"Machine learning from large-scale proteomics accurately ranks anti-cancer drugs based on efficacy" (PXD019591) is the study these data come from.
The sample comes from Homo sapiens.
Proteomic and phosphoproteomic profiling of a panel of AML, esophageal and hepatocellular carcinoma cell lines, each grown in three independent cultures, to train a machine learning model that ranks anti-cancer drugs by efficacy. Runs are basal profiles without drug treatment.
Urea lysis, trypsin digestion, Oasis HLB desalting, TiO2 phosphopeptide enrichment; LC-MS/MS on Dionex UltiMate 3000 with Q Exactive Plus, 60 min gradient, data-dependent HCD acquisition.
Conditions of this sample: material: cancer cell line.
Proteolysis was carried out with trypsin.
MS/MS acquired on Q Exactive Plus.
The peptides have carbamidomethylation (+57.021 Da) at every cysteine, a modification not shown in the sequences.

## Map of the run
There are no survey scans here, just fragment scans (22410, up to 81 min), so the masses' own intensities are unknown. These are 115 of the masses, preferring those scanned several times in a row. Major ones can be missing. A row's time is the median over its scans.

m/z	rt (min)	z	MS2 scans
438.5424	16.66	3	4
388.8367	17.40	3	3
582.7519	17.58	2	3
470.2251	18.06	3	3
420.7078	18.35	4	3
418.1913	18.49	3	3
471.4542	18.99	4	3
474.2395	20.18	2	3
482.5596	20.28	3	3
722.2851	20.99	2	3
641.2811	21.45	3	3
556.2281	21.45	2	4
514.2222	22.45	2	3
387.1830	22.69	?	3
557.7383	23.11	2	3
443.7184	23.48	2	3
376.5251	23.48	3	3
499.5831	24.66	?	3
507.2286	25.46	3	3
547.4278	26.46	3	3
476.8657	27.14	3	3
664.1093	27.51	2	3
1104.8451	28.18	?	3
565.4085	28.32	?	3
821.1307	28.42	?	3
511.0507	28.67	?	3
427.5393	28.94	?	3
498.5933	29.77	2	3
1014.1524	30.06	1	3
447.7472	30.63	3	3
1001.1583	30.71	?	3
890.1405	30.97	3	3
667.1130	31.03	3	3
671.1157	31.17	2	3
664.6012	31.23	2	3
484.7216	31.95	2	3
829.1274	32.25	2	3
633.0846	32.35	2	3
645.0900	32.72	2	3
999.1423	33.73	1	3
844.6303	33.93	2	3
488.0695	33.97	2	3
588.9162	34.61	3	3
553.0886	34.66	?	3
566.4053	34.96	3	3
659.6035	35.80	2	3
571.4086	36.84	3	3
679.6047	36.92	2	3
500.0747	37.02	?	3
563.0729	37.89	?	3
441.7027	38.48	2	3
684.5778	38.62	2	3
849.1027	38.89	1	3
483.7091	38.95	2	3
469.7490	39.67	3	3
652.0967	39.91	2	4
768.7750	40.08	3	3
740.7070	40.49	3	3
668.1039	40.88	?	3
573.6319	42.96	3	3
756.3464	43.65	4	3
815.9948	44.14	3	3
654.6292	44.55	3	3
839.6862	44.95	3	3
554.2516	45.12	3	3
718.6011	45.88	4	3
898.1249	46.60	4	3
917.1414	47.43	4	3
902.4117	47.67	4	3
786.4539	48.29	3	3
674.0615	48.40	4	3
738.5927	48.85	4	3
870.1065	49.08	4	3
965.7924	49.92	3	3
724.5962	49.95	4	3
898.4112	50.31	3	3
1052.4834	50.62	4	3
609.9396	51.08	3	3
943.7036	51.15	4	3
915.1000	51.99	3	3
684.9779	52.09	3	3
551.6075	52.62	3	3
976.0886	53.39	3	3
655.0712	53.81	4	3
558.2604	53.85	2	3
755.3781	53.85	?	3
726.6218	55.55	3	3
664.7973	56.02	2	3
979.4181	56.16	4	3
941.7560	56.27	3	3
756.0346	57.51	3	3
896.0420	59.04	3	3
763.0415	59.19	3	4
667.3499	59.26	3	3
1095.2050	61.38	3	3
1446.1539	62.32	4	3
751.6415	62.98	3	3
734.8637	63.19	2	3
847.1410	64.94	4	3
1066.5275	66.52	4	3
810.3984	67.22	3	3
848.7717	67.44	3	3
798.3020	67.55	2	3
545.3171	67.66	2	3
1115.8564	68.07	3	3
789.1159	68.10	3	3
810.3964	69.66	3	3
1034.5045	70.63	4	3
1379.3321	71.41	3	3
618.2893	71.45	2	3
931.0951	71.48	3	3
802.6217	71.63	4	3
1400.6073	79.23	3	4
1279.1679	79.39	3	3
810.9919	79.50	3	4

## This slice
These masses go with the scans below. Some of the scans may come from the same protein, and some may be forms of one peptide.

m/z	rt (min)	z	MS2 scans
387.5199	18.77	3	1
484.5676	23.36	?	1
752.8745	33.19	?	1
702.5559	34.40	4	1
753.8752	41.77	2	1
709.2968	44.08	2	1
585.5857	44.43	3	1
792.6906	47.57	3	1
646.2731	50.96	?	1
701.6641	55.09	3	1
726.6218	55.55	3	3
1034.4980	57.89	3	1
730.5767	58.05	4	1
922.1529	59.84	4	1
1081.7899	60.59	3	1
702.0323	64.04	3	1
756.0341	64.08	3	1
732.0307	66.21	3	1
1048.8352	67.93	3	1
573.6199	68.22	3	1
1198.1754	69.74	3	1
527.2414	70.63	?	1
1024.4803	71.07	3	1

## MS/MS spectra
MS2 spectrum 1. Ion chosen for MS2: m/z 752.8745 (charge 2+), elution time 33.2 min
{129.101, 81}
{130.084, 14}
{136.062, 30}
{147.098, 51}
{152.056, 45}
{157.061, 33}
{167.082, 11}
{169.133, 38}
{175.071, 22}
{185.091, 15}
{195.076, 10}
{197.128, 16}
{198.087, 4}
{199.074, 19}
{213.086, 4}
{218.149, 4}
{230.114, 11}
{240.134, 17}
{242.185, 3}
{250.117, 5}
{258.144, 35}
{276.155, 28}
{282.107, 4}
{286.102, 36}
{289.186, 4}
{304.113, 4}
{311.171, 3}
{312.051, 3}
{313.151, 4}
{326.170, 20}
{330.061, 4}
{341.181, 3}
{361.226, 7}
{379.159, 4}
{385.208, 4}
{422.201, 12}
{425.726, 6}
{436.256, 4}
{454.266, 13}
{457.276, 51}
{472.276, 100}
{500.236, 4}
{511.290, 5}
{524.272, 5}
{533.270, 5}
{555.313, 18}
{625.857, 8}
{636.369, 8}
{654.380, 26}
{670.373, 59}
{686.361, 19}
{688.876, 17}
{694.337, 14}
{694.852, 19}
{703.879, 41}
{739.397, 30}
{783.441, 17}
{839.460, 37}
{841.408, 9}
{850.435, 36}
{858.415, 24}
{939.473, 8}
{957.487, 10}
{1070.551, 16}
Ion assignments: {"218.149": "y2", "289.186": "y3", "457.276": "y5", "839.460": "y9", "625.857": "y13(2+)", "129.101": "y1-18", "130.084": "y1-17", "157.061": "b2-98", "524.272": "b11-98(2+)", "703.879": "prec-98(2+)"}
ID: S[+79.9663]SPSVKPAVDPAAAK, probability 80% or SS[+79.9663]PSVKPAVDPAAAK, probability 5%

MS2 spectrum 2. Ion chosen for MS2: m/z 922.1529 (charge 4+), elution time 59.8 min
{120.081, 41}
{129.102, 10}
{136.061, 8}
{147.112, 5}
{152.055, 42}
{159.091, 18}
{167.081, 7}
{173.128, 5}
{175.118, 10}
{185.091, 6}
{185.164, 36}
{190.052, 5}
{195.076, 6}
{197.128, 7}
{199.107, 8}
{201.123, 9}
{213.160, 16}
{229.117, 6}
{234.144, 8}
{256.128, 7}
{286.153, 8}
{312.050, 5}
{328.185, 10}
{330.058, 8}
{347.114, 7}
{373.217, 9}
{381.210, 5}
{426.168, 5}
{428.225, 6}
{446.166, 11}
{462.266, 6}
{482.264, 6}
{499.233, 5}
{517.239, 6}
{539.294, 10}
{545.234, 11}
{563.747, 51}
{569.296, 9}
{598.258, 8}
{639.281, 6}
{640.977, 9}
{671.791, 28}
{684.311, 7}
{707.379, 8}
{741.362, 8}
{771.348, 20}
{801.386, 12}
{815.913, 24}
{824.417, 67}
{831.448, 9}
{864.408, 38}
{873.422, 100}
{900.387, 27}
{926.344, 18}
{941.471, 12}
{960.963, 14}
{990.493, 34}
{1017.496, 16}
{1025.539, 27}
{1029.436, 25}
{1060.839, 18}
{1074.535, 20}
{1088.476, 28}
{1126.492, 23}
Ion assignments: {"147.112": "y1", "234.144": "y2", "381.210": "y3", "482.264": "y4", "569.296": "y5", "684.311": "y6", "771.348": "y7", "900.387": "y8", "1029.436": "y9", "1126.492": "y10", "563.747": "y10(2+)", "213.160": "b2", "328.185": "b3", "129.102": "y1-18", "598.258": "y11-98(2+)", "671.791": "y12-98(2+)", "1088.476": "b10-98", "960.963": "b18-98(2+)", "1017.496": "b19-98(2+)", "1074.535": "b20-98(2+)", "185.164": "a2", "120.081": "Imm-F"}
ID: LVDVS[+79.9663]PDRGS[+79.9663]PPSRVPQALNFS[+79.9663]PEESDSTFSK, probability 95%

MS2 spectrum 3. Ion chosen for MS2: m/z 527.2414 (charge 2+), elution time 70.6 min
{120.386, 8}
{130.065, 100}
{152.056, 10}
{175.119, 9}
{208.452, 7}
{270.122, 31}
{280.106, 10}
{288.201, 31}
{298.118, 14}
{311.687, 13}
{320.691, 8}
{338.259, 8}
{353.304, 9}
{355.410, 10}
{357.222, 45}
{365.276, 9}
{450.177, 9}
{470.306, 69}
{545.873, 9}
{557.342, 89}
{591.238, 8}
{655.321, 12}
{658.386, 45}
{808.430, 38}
Ion assignments: {"175.119": "y1", "288.201": "y2", "655.321": "y5", "298.118": "b2", "357.222": "y3-98", "470.306": "y4-98", "557.342": "y5-98", "658.386": "y6-98", "280.106": "b2-18", "270.122": "a2"}
ID: [-17.0265]-QWTSLS[+79.9663]LR, probability 99%

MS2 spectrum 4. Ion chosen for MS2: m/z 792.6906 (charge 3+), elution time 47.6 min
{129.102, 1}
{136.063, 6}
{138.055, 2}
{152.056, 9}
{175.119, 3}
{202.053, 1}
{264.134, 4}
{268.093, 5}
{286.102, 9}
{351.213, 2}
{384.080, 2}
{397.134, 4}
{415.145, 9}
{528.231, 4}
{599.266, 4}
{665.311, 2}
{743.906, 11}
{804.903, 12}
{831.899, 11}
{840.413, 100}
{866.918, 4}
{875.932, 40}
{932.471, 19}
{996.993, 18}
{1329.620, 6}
Ion assignments: {"175.119": "y1", "1329.620": "y11", "665.311": "y11(2+)", "840.413": "y14(2+)", "875.932": "y15(2+)", "932.471": "y16(2+)", "996.993": "y17(2+)", "384.080": "b3", "831.899": "y14-17(2+)", "866.918": "y15-18(2+)", "286.102": "b3-98", "415.145": "b4-98", "528.231": "b5-98", "599.266": "b6-98", "351.213": "int. PPR"}
ID: S[+79.9663]SEELAPPRPPGPCSFQHFR, probability 55% or SS[+79.9663]EELAPPRPPGPCSFQHFR, probability 35%

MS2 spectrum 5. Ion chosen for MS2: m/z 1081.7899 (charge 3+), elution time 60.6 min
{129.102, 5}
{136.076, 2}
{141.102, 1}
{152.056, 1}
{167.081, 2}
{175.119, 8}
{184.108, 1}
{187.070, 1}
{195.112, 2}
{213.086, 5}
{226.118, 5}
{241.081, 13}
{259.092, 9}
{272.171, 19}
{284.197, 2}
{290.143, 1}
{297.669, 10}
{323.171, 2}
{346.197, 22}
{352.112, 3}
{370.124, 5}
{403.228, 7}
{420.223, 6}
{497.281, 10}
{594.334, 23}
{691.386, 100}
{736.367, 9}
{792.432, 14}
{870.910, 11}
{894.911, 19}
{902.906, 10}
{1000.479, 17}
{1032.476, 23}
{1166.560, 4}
Ion assignments: {"175.119": "y1", "272.171": "y2", "497.281": "y4", "594.334": "y5", "297.669": "y5(2+)", "691.386": "y6", "346.197": "y6(2+)", "792.432": "y7", "284.197": "b3", "187.070": "int. GE", "195.112": "int. PP", "226.118": "int. PQ", "241.081": "int. EE-18", "259.092": "int. EE", "323.171": "int. PPQ", "420.223": "int. PPPQ", "136.076": "Imm-Y"}
ID: IGLLGEYGGDS[+79.9663]DYEEEEEEEQTPPPQPR, probability 60% or IGLLGEY[+79.9663]GGDSDYEEEEEEEQTPPPQPR, probability 15% or IGLLGEYGGDSDY[+79.9663]EEEEEEEQTPPPQPR, probability 10%

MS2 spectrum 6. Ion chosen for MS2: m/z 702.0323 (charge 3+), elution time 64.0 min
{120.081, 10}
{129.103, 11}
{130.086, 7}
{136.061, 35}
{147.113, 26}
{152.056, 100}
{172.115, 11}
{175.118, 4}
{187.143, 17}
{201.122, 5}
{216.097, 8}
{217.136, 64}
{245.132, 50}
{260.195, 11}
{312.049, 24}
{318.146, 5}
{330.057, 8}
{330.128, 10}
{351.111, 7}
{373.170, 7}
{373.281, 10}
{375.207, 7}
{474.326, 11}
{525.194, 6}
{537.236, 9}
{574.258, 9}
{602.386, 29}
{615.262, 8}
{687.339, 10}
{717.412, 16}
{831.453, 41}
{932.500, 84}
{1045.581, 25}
Ion assignments: {"147.113": "y1", "260.195": "y2", "373.281": "y3", "187.143": "y3(2+)", "474.326": "y4", "602.386": "y6", "717.412": "y7", "831.453": "y8", "932.500": "y9", "1045.581": "y10", "245.132": "b2", "574.258": "b5", "687.339": "b6", "129.103": "y1-18", "130.086": "y1-17", "217.136": "a2", "201.122": "int. VT", "216.097": "int. TN", "330.128": "int. VDD", "373.170": "int. GDVT"}
ID: MLVDDIGDVTITNDGATILK, probability 99%

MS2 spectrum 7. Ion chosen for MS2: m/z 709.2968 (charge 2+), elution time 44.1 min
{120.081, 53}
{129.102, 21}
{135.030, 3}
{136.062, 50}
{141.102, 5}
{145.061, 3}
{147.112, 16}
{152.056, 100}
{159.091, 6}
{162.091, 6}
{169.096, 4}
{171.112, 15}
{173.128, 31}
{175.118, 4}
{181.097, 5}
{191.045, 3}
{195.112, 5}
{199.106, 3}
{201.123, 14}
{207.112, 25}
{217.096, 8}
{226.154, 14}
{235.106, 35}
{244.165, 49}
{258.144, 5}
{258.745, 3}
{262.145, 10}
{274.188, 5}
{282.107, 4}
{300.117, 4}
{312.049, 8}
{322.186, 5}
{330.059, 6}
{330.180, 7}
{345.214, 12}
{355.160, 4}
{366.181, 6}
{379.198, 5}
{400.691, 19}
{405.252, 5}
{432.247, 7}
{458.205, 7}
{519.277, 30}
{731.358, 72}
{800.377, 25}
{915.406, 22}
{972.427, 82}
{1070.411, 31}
Ion assignments: {"147.112": "y1", "244.165": "y2", "345.214": "y3", "432.247": "y4", "519.277": "y5", "731.358": "y7", "366.181": "y7(2+)", "1070.411": "y10", "235.106": "b2", "129.102": "y1-18", "226.154": "y2-18", "800.377": "y8-98", "400.691": "y8-98(2+)", "915.406": "y9-98", "458.205": "y9-98(2+)", "972.427": "y10-98", "217.096": "b2-18", "330.180": "b3-18", "207.112": "a2", "171.112": "int. IG", "173.128": "int. SI-28", "181.097": "int. TP-18", "199.106": "int. TP", "201.123": "int. SI", "258.144": "int. SIG", "282.107": "int. PDS-18", "300.117": "int. PDS", "120.081": "Imm-F"}
ID: FSIGDS[+79.9663]PDSSTPK, probability 99%

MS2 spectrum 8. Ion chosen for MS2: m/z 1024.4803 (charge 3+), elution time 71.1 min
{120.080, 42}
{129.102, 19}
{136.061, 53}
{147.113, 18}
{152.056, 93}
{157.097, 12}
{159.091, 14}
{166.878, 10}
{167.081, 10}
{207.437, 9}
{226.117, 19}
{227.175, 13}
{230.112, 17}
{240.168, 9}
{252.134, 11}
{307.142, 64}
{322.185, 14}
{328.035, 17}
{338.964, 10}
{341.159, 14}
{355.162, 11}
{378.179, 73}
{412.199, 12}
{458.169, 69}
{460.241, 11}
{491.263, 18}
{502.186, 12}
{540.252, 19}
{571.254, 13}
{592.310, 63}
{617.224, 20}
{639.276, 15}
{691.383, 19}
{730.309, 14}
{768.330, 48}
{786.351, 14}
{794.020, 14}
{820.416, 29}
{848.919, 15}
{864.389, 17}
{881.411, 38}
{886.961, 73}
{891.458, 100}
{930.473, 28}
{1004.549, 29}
Ion assignments: {"147.113": "y1", "307.142": "y2", "378.179": "y3", "491.263": "y4", "592.310": "y5", "691.383": "y6", "820.416": "y7", "891.458": "y8", "1004.549": "y9", "886.961": "y16(2+)", "930.473": "y17(2+)", "328.035": "b2", "129.102": "y1-18", "458.169": "b4-98", "571.254": "b5-98", "786.351": "b7-98", "230.112": "int. QT", "341.159": "int. PGW", "412.199": "int. PGWA", "540.252": "int. PGWAQ", "159.091": "Imm-W"}
ID: S[+79.9663]CLDLNTISQSPGWAQTQLAEVTIACK, probability 98%

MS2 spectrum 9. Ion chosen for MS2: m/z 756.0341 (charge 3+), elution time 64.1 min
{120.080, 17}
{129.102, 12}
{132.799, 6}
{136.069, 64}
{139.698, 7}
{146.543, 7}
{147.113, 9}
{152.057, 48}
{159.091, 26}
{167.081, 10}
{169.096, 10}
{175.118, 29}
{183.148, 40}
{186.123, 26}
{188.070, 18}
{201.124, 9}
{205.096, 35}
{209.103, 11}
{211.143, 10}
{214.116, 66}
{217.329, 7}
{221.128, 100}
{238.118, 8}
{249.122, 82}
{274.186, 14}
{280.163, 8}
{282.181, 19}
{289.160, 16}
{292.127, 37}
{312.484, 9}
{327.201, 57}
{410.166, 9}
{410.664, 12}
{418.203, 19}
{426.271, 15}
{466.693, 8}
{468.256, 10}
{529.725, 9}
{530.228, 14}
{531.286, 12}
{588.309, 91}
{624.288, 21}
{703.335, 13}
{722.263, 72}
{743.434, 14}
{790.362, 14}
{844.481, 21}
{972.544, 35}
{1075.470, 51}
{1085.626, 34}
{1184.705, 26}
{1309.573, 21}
Ion assignments: {"175.118": "y1", "289.160": "y2", "418.203": "y3", "531.286": "y4", "588.309": "y5", "703.335": "y6", "790.362": "y7", "1075.470": "y10", "1309.573": "y12", "249.122": "b2", "529.725": "y10-17(2+)", "221.128": "a2", "214.116": "int. AAA", "282.181": "int. PIA", "292.127": "int. AYG", "468.256": "int. PIAW", "120.080": "Imm-F", "159.091": "Imm-W"}
ID: TFVPIAWAAAYGNNSDGIENR, probability 99%

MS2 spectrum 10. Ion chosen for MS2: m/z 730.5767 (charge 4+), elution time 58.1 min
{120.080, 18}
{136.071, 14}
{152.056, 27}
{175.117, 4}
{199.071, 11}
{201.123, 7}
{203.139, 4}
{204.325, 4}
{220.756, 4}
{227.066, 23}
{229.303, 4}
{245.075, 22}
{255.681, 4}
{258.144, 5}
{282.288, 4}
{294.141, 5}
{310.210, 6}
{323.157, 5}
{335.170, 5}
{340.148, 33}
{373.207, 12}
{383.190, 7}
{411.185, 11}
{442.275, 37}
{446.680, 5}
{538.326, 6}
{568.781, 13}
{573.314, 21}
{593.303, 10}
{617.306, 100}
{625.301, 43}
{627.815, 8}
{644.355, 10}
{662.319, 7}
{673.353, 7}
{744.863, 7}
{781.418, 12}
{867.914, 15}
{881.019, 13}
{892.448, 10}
Ion assignments: {"175.117": "y1", "442.275": "y4", "573.314": "y5", "644.355": "y6", "781.418": "y7", "568.781": "y10(2+)", "617.306": "y11(2+)", "245.075": "b2", "892.448": "y8-18", "744.863": "y14-98(2+)", "227.066": "b2-18", "340.148": "b3-18", "411.185": "b4-18"}
ID: EDLAYM[+15.9949]NHIMVSVS[+79.9663]PPEEHAMPIGR, probability 45% or EDLAYM[+15.9949]NHIMVS[+79.9663]VSPPEEHAMPIGR, probability 40%

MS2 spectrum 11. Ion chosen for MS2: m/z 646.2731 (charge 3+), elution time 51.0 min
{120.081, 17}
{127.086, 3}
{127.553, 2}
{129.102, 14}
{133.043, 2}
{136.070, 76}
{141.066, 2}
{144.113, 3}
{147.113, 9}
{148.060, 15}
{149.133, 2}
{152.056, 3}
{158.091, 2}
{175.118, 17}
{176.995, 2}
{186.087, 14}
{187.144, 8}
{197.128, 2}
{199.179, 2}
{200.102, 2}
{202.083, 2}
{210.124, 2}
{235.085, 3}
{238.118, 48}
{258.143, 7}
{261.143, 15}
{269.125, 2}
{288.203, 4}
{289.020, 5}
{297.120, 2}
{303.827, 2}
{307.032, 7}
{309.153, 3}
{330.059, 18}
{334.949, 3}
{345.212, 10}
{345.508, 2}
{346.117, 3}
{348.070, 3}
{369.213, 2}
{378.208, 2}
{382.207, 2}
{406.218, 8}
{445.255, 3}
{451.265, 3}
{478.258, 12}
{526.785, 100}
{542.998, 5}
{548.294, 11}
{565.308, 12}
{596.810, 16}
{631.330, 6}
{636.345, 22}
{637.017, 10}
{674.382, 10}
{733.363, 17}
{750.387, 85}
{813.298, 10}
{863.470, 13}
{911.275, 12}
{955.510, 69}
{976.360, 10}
Ion assignments: {"175.118": "y1", "288.203": "y2", "451.265": "y3", "565.308": "y4", "636.345": "y5", "750.387": "y6", "863.470": "y7", "200.102": "b2", "911.275": "b8", "158.091": "y1-17", "733.363": "y6-17", "269.125": "b3-98", "813.298": "b8-98", "976.360": "b9-98"}
ID: AQS[+79.9663]QEDGDYINANYIR, probability 99%

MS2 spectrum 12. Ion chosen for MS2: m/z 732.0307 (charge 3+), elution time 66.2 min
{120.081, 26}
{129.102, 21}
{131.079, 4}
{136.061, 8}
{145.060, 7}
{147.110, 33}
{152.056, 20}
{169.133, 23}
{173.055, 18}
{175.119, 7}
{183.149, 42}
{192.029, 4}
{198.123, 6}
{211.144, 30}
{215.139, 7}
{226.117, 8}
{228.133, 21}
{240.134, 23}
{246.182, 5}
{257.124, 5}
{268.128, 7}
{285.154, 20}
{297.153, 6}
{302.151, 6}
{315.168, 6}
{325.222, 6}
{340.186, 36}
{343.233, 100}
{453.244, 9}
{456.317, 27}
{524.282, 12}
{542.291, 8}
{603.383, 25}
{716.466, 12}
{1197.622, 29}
Ion assignments: {"147.110": "y1", "246.182": "y2", "343.233": "y3", "456.317": "y4", "603.383": "y5", "716.466": "y6", "542.291": "b6", "129.102": "y1-18", "325.222": "y3-18", "240.134": "b3-18", "524.282": "b6-18", "131.079": "a2", "183.149": "int. PL-28", "211.144": "int. PL", "228.133": "int. VQ", "285.154": "int. VQG", "340.186": "int. PLE", "120.081": "Imm-F"}
ID: ASVQGVPLESS[+79.9663]NNDIFLPVK, probability 45% or ASVQGVPLES[+79.9663]SNNDIFLPVK, probability 40% or AS[+79.9663]VQGVPLESSNNDIFLPVK, probability 5%

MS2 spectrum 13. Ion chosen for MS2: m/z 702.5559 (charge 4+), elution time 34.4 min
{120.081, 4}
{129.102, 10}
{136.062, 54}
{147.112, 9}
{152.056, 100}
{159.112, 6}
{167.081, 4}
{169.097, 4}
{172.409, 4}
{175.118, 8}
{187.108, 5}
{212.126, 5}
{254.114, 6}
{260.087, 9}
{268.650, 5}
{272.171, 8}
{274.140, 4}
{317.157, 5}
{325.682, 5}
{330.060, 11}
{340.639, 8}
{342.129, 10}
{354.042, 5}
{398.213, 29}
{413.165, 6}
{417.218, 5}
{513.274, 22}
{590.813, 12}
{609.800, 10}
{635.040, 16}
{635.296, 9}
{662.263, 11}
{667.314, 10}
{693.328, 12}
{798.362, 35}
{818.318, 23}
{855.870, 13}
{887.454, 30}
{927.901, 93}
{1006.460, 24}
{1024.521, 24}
Ion assignments: {"175.118": "y1", "513.274": "y5", "887.454": "y9", "1024.521": "y10", "609.800": "y12(2+)", "667.314": "y13(2+)", "798.362": "y15(2+)", "855.870": "y16(2+)", "927.901": "y18(2+)", "340.639": "b6(2+)", "398.213": "b4-98", "662.263": "b6-18", "159.112": "int. SV-28", "169.097": "int. SV-18", "187.108": "int. SV", "260.087": "int. SGD", "274.140": "int. SSV", "120.081": "Imm-F"}
ID: RATS[+79.9663]PSSSVSGDFDDGHHSVSTPGPSR, probability 75% or RAT[+79.9663]SPSSSVSGDFDDGHHSVSTPGPSR, probability 10%

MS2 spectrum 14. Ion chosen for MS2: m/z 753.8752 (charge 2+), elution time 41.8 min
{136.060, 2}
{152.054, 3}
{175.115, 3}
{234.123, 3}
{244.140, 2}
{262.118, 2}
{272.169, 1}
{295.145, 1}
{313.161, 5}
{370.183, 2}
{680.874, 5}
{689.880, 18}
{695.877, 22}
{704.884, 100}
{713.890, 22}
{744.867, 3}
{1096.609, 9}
Ion assignments: {"272.169": "y2", "1096.609": "y11", "244.140": "b2", "313.161": "b3-98", "704.884": "prec-98(2+)", "744.867": "prec-18(2+)"}
ID: SRS[+79.9663]PGIISQASAPR, probability 60%

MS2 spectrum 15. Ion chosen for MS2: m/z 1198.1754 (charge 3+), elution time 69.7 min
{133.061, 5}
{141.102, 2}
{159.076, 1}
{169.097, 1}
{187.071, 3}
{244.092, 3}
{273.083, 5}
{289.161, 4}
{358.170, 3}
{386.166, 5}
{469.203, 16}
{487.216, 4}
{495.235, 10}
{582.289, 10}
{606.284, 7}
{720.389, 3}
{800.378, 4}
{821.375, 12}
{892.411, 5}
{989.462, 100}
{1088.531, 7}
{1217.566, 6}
Ion assignments: {"289.161": "y2", "606.284": "y5", "821.375": "y7", "892.411": "y8", "989.462": "y9", "495.235": "y9(2+)", "1088.531": "y10", "1217.566": "y11", "800.378": "b7", "141.102": "int. PA-28", "159.076": "int. AS", "169.097": "int. PA", "244.092": "int. EN"}
ID: DEKENLAT[+79.9663]LFGDMEDLTDEEEVPASQSTENR, probability 55% or DEKENLATLFGDMEDLT[+79.9663]DEEEVPASQSTENR, probability 35%

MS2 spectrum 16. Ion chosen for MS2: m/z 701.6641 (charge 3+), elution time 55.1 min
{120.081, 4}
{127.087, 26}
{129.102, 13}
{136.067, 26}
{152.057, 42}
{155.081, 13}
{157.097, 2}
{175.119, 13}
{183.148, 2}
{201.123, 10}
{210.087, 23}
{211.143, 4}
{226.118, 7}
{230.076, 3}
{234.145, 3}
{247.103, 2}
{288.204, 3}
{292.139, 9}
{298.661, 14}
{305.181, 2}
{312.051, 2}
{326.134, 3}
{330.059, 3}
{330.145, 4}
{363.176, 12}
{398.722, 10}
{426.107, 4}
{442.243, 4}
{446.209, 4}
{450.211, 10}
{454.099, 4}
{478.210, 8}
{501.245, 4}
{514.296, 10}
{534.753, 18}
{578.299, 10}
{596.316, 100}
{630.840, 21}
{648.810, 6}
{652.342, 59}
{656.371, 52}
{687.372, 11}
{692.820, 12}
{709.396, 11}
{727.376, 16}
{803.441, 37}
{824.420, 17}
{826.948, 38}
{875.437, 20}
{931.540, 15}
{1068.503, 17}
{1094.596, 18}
Ion assignments: {"234.145": "y2", "305.181": "y3", "442.243": "y4", "596.316": "y6", "298.661": "y6(2+)", "709.396": "y7", "824.420": "y8", "211.143": "b2", "129.102": "y1-18", "578.299": "y6-18", "727.376": "b7-98", "1068.503": "b10-98", "183.148": "a2", "292.139": "int. PGH", "363.176": "int. PGHA", "450.211": "int. PGHAS", "120.081": "Imm-F"}
ID: IPSNFVS[+79.9663]PEDLDIPGHASK, probability 80% or IPS[+79.9663]NFVSPEDLDIPGHASK, probability 15%

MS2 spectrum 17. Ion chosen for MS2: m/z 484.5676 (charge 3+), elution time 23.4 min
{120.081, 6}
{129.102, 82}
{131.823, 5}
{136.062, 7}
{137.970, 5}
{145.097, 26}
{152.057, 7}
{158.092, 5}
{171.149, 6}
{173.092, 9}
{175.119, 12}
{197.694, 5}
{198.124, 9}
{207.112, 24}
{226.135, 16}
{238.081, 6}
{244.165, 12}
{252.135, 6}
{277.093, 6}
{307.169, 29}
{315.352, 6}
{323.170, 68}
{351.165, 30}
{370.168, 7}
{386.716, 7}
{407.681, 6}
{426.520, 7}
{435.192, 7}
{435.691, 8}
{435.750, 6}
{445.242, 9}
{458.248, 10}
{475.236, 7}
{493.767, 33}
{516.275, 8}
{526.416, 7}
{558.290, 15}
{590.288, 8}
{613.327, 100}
Ion assignments: {"244.165": "y2", "445.242": "y4", "516.275": "y5", "613.327": "y6", "307.169": "y6(2+)", "458.248": "y9(2+)", "493.767": "y10(2+)", "129.102": "y1-18", "158.092": "a2"}
ID: QGS[+79.9663]LASSKPASNPK, probability 90%

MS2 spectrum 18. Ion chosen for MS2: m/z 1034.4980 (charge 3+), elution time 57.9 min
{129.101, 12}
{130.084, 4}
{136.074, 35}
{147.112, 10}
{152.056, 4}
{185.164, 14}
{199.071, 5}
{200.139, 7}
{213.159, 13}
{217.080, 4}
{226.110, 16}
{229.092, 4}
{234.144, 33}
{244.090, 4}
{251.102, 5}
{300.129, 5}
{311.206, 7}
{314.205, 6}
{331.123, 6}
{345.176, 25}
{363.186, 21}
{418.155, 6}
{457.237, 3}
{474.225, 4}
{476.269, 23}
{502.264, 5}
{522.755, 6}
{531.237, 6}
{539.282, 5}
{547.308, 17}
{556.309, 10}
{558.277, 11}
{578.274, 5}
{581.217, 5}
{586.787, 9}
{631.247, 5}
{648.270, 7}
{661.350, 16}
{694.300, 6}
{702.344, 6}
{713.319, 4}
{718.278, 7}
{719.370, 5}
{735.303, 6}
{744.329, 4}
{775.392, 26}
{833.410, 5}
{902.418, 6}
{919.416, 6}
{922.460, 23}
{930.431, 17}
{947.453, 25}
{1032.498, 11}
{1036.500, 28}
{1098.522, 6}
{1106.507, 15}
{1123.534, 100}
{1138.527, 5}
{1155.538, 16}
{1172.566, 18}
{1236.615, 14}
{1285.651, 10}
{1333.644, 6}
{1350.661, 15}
Ion assignments: {"147.112": "y1", "234.144": "y2", "363.186": "y3", "476.269": "y4", "547.308": "y5", "661.350": "y6", "775.392": "y7", "922.460": "y8", "1036.500": "y9", "1123.534": "y10", "1236.615": "y11", "1350.661": "y12", "213.159": "b2", "314.205": "b3", "556.309": "b5", "719.370": "b6", "833.410": "b7", "947.453": "b8", "1172.566": "b11", "1285.651": "b12", "129.101": "y1-18", "130.084": "y1-17", "345.176": "y3-18", "1106.507": "y10-17", "1333.644": "y12-17", "539.282": "b5-17", "702.344": "b6-17", "930.431": "b8-17", "1098.522": "b10-17", "1155.538": "b11-17", "185.164": "a2", "199.071": "int. SE-18", "217.080": "int. SE", "229.092": "int. NN", "244.090": "int. EN", "251.102": "int. YS", "300.129": "int. NNA", "331.123": "int. SEN", "418.155": "int. SSEN", "457.237": "int. ITNQ", "502.264": "int. PAGLY", "136.074": "Imm-Y"}
ID: VITNQYNNPAGLYSSENISNFNNALESK, probability 99%

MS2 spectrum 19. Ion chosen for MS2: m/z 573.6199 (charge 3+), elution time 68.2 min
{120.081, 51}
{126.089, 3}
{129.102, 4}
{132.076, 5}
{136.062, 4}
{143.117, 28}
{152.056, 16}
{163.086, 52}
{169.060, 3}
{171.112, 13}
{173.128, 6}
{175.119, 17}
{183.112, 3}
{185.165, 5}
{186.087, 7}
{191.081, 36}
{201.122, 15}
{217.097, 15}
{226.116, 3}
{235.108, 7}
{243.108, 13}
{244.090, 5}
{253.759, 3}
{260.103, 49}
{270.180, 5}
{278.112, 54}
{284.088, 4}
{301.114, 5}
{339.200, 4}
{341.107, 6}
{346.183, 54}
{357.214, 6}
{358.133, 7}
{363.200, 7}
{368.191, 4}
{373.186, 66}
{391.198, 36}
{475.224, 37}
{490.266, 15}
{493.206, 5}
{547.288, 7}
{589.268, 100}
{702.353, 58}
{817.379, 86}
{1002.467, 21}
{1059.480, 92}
Ion assignments: {"175.119": "y1", "346.183": "y3", "475.224": "y4", "589.268": "y5", "702.353": "y6", "817.379": "y7", "1002.467": "y9", "1059.480": "y10", "191.081": "b1", "278.112": "b2", "391.198": "b3", "490.266": "b4", "547.288": "b5", "260.103": "b2-18", "373.186": "b3-18", "163.086": "a1", "363.200": "a3", "143.117": "int. GI-28", "171.112": "int. GI", "173.128": "int. SL-28", "183.112": "int. SL-18", "186.087": "int. GQ", "201.122": "int. SL", "243.108": "int. GGQ", "244.090": "int. QD", "270.180": "int. LVG", "301.114": "int. GQD", "357.214": "int. SLVG", "358.133": "int. GGQD", "120.081": "Imm-F"}
ID: [+43.0058]-FSLVGIGGQDLNEGNR, probability 90%

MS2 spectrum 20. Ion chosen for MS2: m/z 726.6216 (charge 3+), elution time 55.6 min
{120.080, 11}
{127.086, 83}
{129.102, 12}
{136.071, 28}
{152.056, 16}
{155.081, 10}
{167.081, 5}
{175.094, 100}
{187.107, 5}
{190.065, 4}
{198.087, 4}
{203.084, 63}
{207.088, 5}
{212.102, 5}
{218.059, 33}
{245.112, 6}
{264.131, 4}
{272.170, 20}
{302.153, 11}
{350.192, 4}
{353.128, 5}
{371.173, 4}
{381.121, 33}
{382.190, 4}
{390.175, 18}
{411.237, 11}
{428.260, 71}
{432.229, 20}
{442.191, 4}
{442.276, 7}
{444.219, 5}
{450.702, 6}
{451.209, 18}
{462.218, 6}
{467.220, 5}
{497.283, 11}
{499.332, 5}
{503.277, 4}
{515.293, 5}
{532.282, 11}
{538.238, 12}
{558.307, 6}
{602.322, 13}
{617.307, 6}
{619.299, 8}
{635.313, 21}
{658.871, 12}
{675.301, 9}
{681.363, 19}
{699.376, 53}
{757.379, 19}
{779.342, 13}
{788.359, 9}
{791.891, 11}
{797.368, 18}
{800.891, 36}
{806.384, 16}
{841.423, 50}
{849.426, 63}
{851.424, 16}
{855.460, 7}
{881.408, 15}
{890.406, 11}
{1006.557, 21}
Ion assignments: -
ID: unidentified

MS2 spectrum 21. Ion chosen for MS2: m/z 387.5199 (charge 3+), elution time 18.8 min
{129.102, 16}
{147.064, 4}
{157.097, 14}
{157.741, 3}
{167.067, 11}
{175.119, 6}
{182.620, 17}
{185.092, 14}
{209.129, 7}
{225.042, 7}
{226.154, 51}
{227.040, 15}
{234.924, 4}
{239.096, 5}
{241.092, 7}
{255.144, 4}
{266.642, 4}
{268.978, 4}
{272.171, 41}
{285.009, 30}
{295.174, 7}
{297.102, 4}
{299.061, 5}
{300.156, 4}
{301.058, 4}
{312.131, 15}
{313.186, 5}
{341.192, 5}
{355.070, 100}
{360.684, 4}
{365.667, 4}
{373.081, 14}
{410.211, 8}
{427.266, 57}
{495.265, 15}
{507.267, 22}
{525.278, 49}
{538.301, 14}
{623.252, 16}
Ion assignments: {"175.119": "y1", "272.171": "y2", "623.252": "y5", "312.131": "y5(2+)", "226.154": "b2", "313.186": "b3", "157.097": "b3(2+)", "538.301": "b5", "255.144": "y2-17", "341.192": "y3-98", "525.278": "y5-98", "209.129": "b2-17", "295.174": "b3-18"}
ID: KPSPQPSS[+79.9663]PR, probability 95%

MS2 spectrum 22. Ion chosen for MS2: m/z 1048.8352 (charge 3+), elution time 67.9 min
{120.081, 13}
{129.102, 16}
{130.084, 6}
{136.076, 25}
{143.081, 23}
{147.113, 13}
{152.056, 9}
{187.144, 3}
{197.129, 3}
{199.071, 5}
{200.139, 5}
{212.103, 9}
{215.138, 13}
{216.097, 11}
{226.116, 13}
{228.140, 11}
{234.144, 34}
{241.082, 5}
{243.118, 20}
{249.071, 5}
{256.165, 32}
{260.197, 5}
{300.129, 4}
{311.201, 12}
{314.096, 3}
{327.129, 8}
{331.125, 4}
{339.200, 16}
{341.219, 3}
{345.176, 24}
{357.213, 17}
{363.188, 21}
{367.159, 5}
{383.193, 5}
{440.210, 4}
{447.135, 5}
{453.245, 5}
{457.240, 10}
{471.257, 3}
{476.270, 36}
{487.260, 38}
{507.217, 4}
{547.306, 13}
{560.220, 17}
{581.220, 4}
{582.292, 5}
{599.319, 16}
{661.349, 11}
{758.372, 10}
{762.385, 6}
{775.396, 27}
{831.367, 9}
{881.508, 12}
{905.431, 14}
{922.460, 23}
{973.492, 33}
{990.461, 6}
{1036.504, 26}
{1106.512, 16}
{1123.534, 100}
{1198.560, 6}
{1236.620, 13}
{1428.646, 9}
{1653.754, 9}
Relative to scan 18, this peptide measures about 43.01 Da heavier. Shared peaks include that scan's y4, y5, y6, y7, y8, y9, y10 and y11. Shifted by that mass: that scan's b2 to 256.165, b3 to 357.213, b5 to 599.319, b8 to 990.461.
Ion assignments: {"147.113": "y1", "234.144": "y2", "363.188": "y3", "476.270": "y4", "547.306": "y5", "661.349": "y6", "775.396": "y7", "922.460": "y8", "1036.504": "y9", "1123.534": "y10", "1236.620": "y11", "1653.754": "y15", "143.081": "b1", "256.165": "b2", "357.213": "b3", "471.257": "b4", "599.319": "b5", "990.461": "b8", "129.102": "y1-18", "130.084": "y1-17", "345.176": "y3-18", "758.372": "y7-17", "905.431": "y8-17", "1106.512": "y10-17", "339.200": "b3-18", "453.245": "b4-18", "582.292": "b5-17", "187.144": "int. IT-28", "197.129": "int. IT-18", "212.103": "int. NP", "215.138": "int. IT", "216.097": "int. TN", "226.116": "int. PAG", "300.129": "int. NNA", "331.125": "int. SEN", "457.240": "int. ITNQ", "507.217": "int. TNQY", "120.081": "Imm-F", "136.076": "Imm-Y"}
ID: [+43.0058]-VITNQYNNPAGLYSSENISNFNNALESK, probability 85%

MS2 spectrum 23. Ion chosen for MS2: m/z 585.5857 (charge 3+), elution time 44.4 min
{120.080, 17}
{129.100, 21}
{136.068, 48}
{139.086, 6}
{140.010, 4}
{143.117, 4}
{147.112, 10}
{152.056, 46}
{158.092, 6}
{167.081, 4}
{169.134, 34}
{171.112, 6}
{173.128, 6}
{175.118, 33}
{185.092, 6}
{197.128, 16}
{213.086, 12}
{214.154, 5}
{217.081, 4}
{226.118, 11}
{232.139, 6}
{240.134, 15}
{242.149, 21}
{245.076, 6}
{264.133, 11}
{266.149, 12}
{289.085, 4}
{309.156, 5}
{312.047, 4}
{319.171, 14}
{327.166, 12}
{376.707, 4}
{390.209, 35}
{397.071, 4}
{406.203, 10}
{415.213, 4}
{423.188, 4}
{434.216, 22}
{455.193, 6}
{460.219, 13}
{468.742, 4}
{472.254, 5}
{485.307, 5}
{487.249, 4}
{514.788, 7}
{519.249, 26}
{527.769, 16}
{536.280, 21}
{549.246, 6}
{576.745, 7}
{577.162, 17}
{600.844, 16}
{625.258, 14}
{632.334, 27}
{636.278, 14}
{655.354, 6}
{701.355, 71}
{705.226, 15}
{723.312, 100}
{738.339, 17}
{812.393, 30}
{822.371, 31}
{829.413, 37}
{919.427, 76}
Ion assignments: {"175.118": "y1", "434.216": "y3", "549.246": "y4", "636.278": "y5", "723.312": "y6", "822.371": "y7", "919.427": "y8", "460.219": "y8(2+)", "397.071": "b3", "158.092": "y1-17", "577.162": "b5-18", "625.258": "b6-98", "705.226": "b6-18", "738.339": "b7-98", "309.156": "int. PTQ-18", "327.166": "int. PTQ"}
ID: NDS[+79.9663]PTQIPVSSDVCR, probability 95%

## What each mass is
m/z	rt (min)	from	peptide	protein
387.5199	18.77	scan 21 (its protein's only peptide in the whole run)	KPSPQPSS[+79.9663]PR	CCNK (rests on one peptide)
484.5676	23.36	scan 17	QGS[+79.9663]LASSKPASNPK	AKAP11
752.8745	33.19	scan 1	S[+79.9663]SPSVKPAVDPAAAK (site uncertain)	CIAPIN1
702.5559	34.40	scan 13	RATS[+79.9663]PSSSVSGDFDDGHHSVSTPGPSR (site uncertain)	PBRM1
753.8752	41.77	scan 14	SRS[+79.9663]PGIISQASAPR (uncertain)	DMTN, if the peptide is right
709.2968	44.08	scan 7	FSIGDS[+79.9663]PDSSTPK	GTSE1
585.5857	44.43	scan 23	NDS[+79.9663]PTQIPVSSDVCR	TBC1D15
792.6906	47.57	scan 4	S[+79.9663]SEELAPPRPPGPCSFQHFR (site uncertain)	SH2B3
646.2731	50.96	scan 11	AQS[+79.9663]QEDGDYINANYIR	PTPN7
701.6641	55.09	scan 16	IPSNFVS[+79.9663]PEDLDIPGHASK (site uncertain)	PTPN7
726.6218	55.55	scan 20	unknown	-
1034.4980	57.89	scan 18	VITNQYNNPAGLYSSENISNFNNALESK	PDLIM1
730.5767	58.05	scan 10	EDLAYM[+15.9949]NHIMVSVS[+79.9663]PPEEHAMPIGR (site uncertain)	ETV6
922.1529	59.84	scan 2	LVDVS[+79.9663]PDRGS[+79.9663]PPSRVPQALNFS[+79.9663]PEESDSTFSK	GTSE1
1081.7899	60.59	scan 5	IGLLGEYGGDS[+79.9663]DYEEEEEEEQTPPPQPR (site uncertain)	RBM6
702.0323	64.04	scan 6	MLVDDIGDVTITNDGATILK	TCP1
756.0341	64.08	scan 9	TFVPIAWAAAYGNNSDGIENR	ZFY
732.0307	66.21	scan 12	ASVQGVPLESS[+79.9663]NNDIFLPVK (site uncertain)	MIS18BP1
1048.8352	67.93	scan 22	[+43.0058]-VITNQYNNPAGLYSSENISNFNNALESK	PDLIM1
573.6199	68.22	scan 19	[+43.0058]-FSLVGIGGQDLNEGNR	LCP1
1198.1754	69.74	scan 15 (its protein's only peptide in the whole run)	DEKENLAT[+79.9663]LFGDMEDLTDEEEVPASQSTENR (site uncertain)	MCM10 (rests on one peptide)
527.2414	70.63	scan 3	[-17.0265]-QWTSLS[+79.9663]LR	LIMA1
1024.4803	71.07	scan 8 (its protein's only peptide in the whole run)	S[+79.9663]CLDLNTISQSPGWAQTQLAEVTIACK	MACC1 (rests on one peptide)

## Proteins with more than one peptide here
- Scans 2 and 7: 2 peptides of G2 and S phase-expressed protein 1 (GTSE1, Q9NYZ3). These scans cover residues 475-487 and 590-621 of its 739 residues.
- Scans 11 and 16: 2 peptides of Tyrosine-protein phosphatase non-receptor type 7 (PTPN7, P35236). These scans cover residues 104-122 and 141-156 of its 360 residues.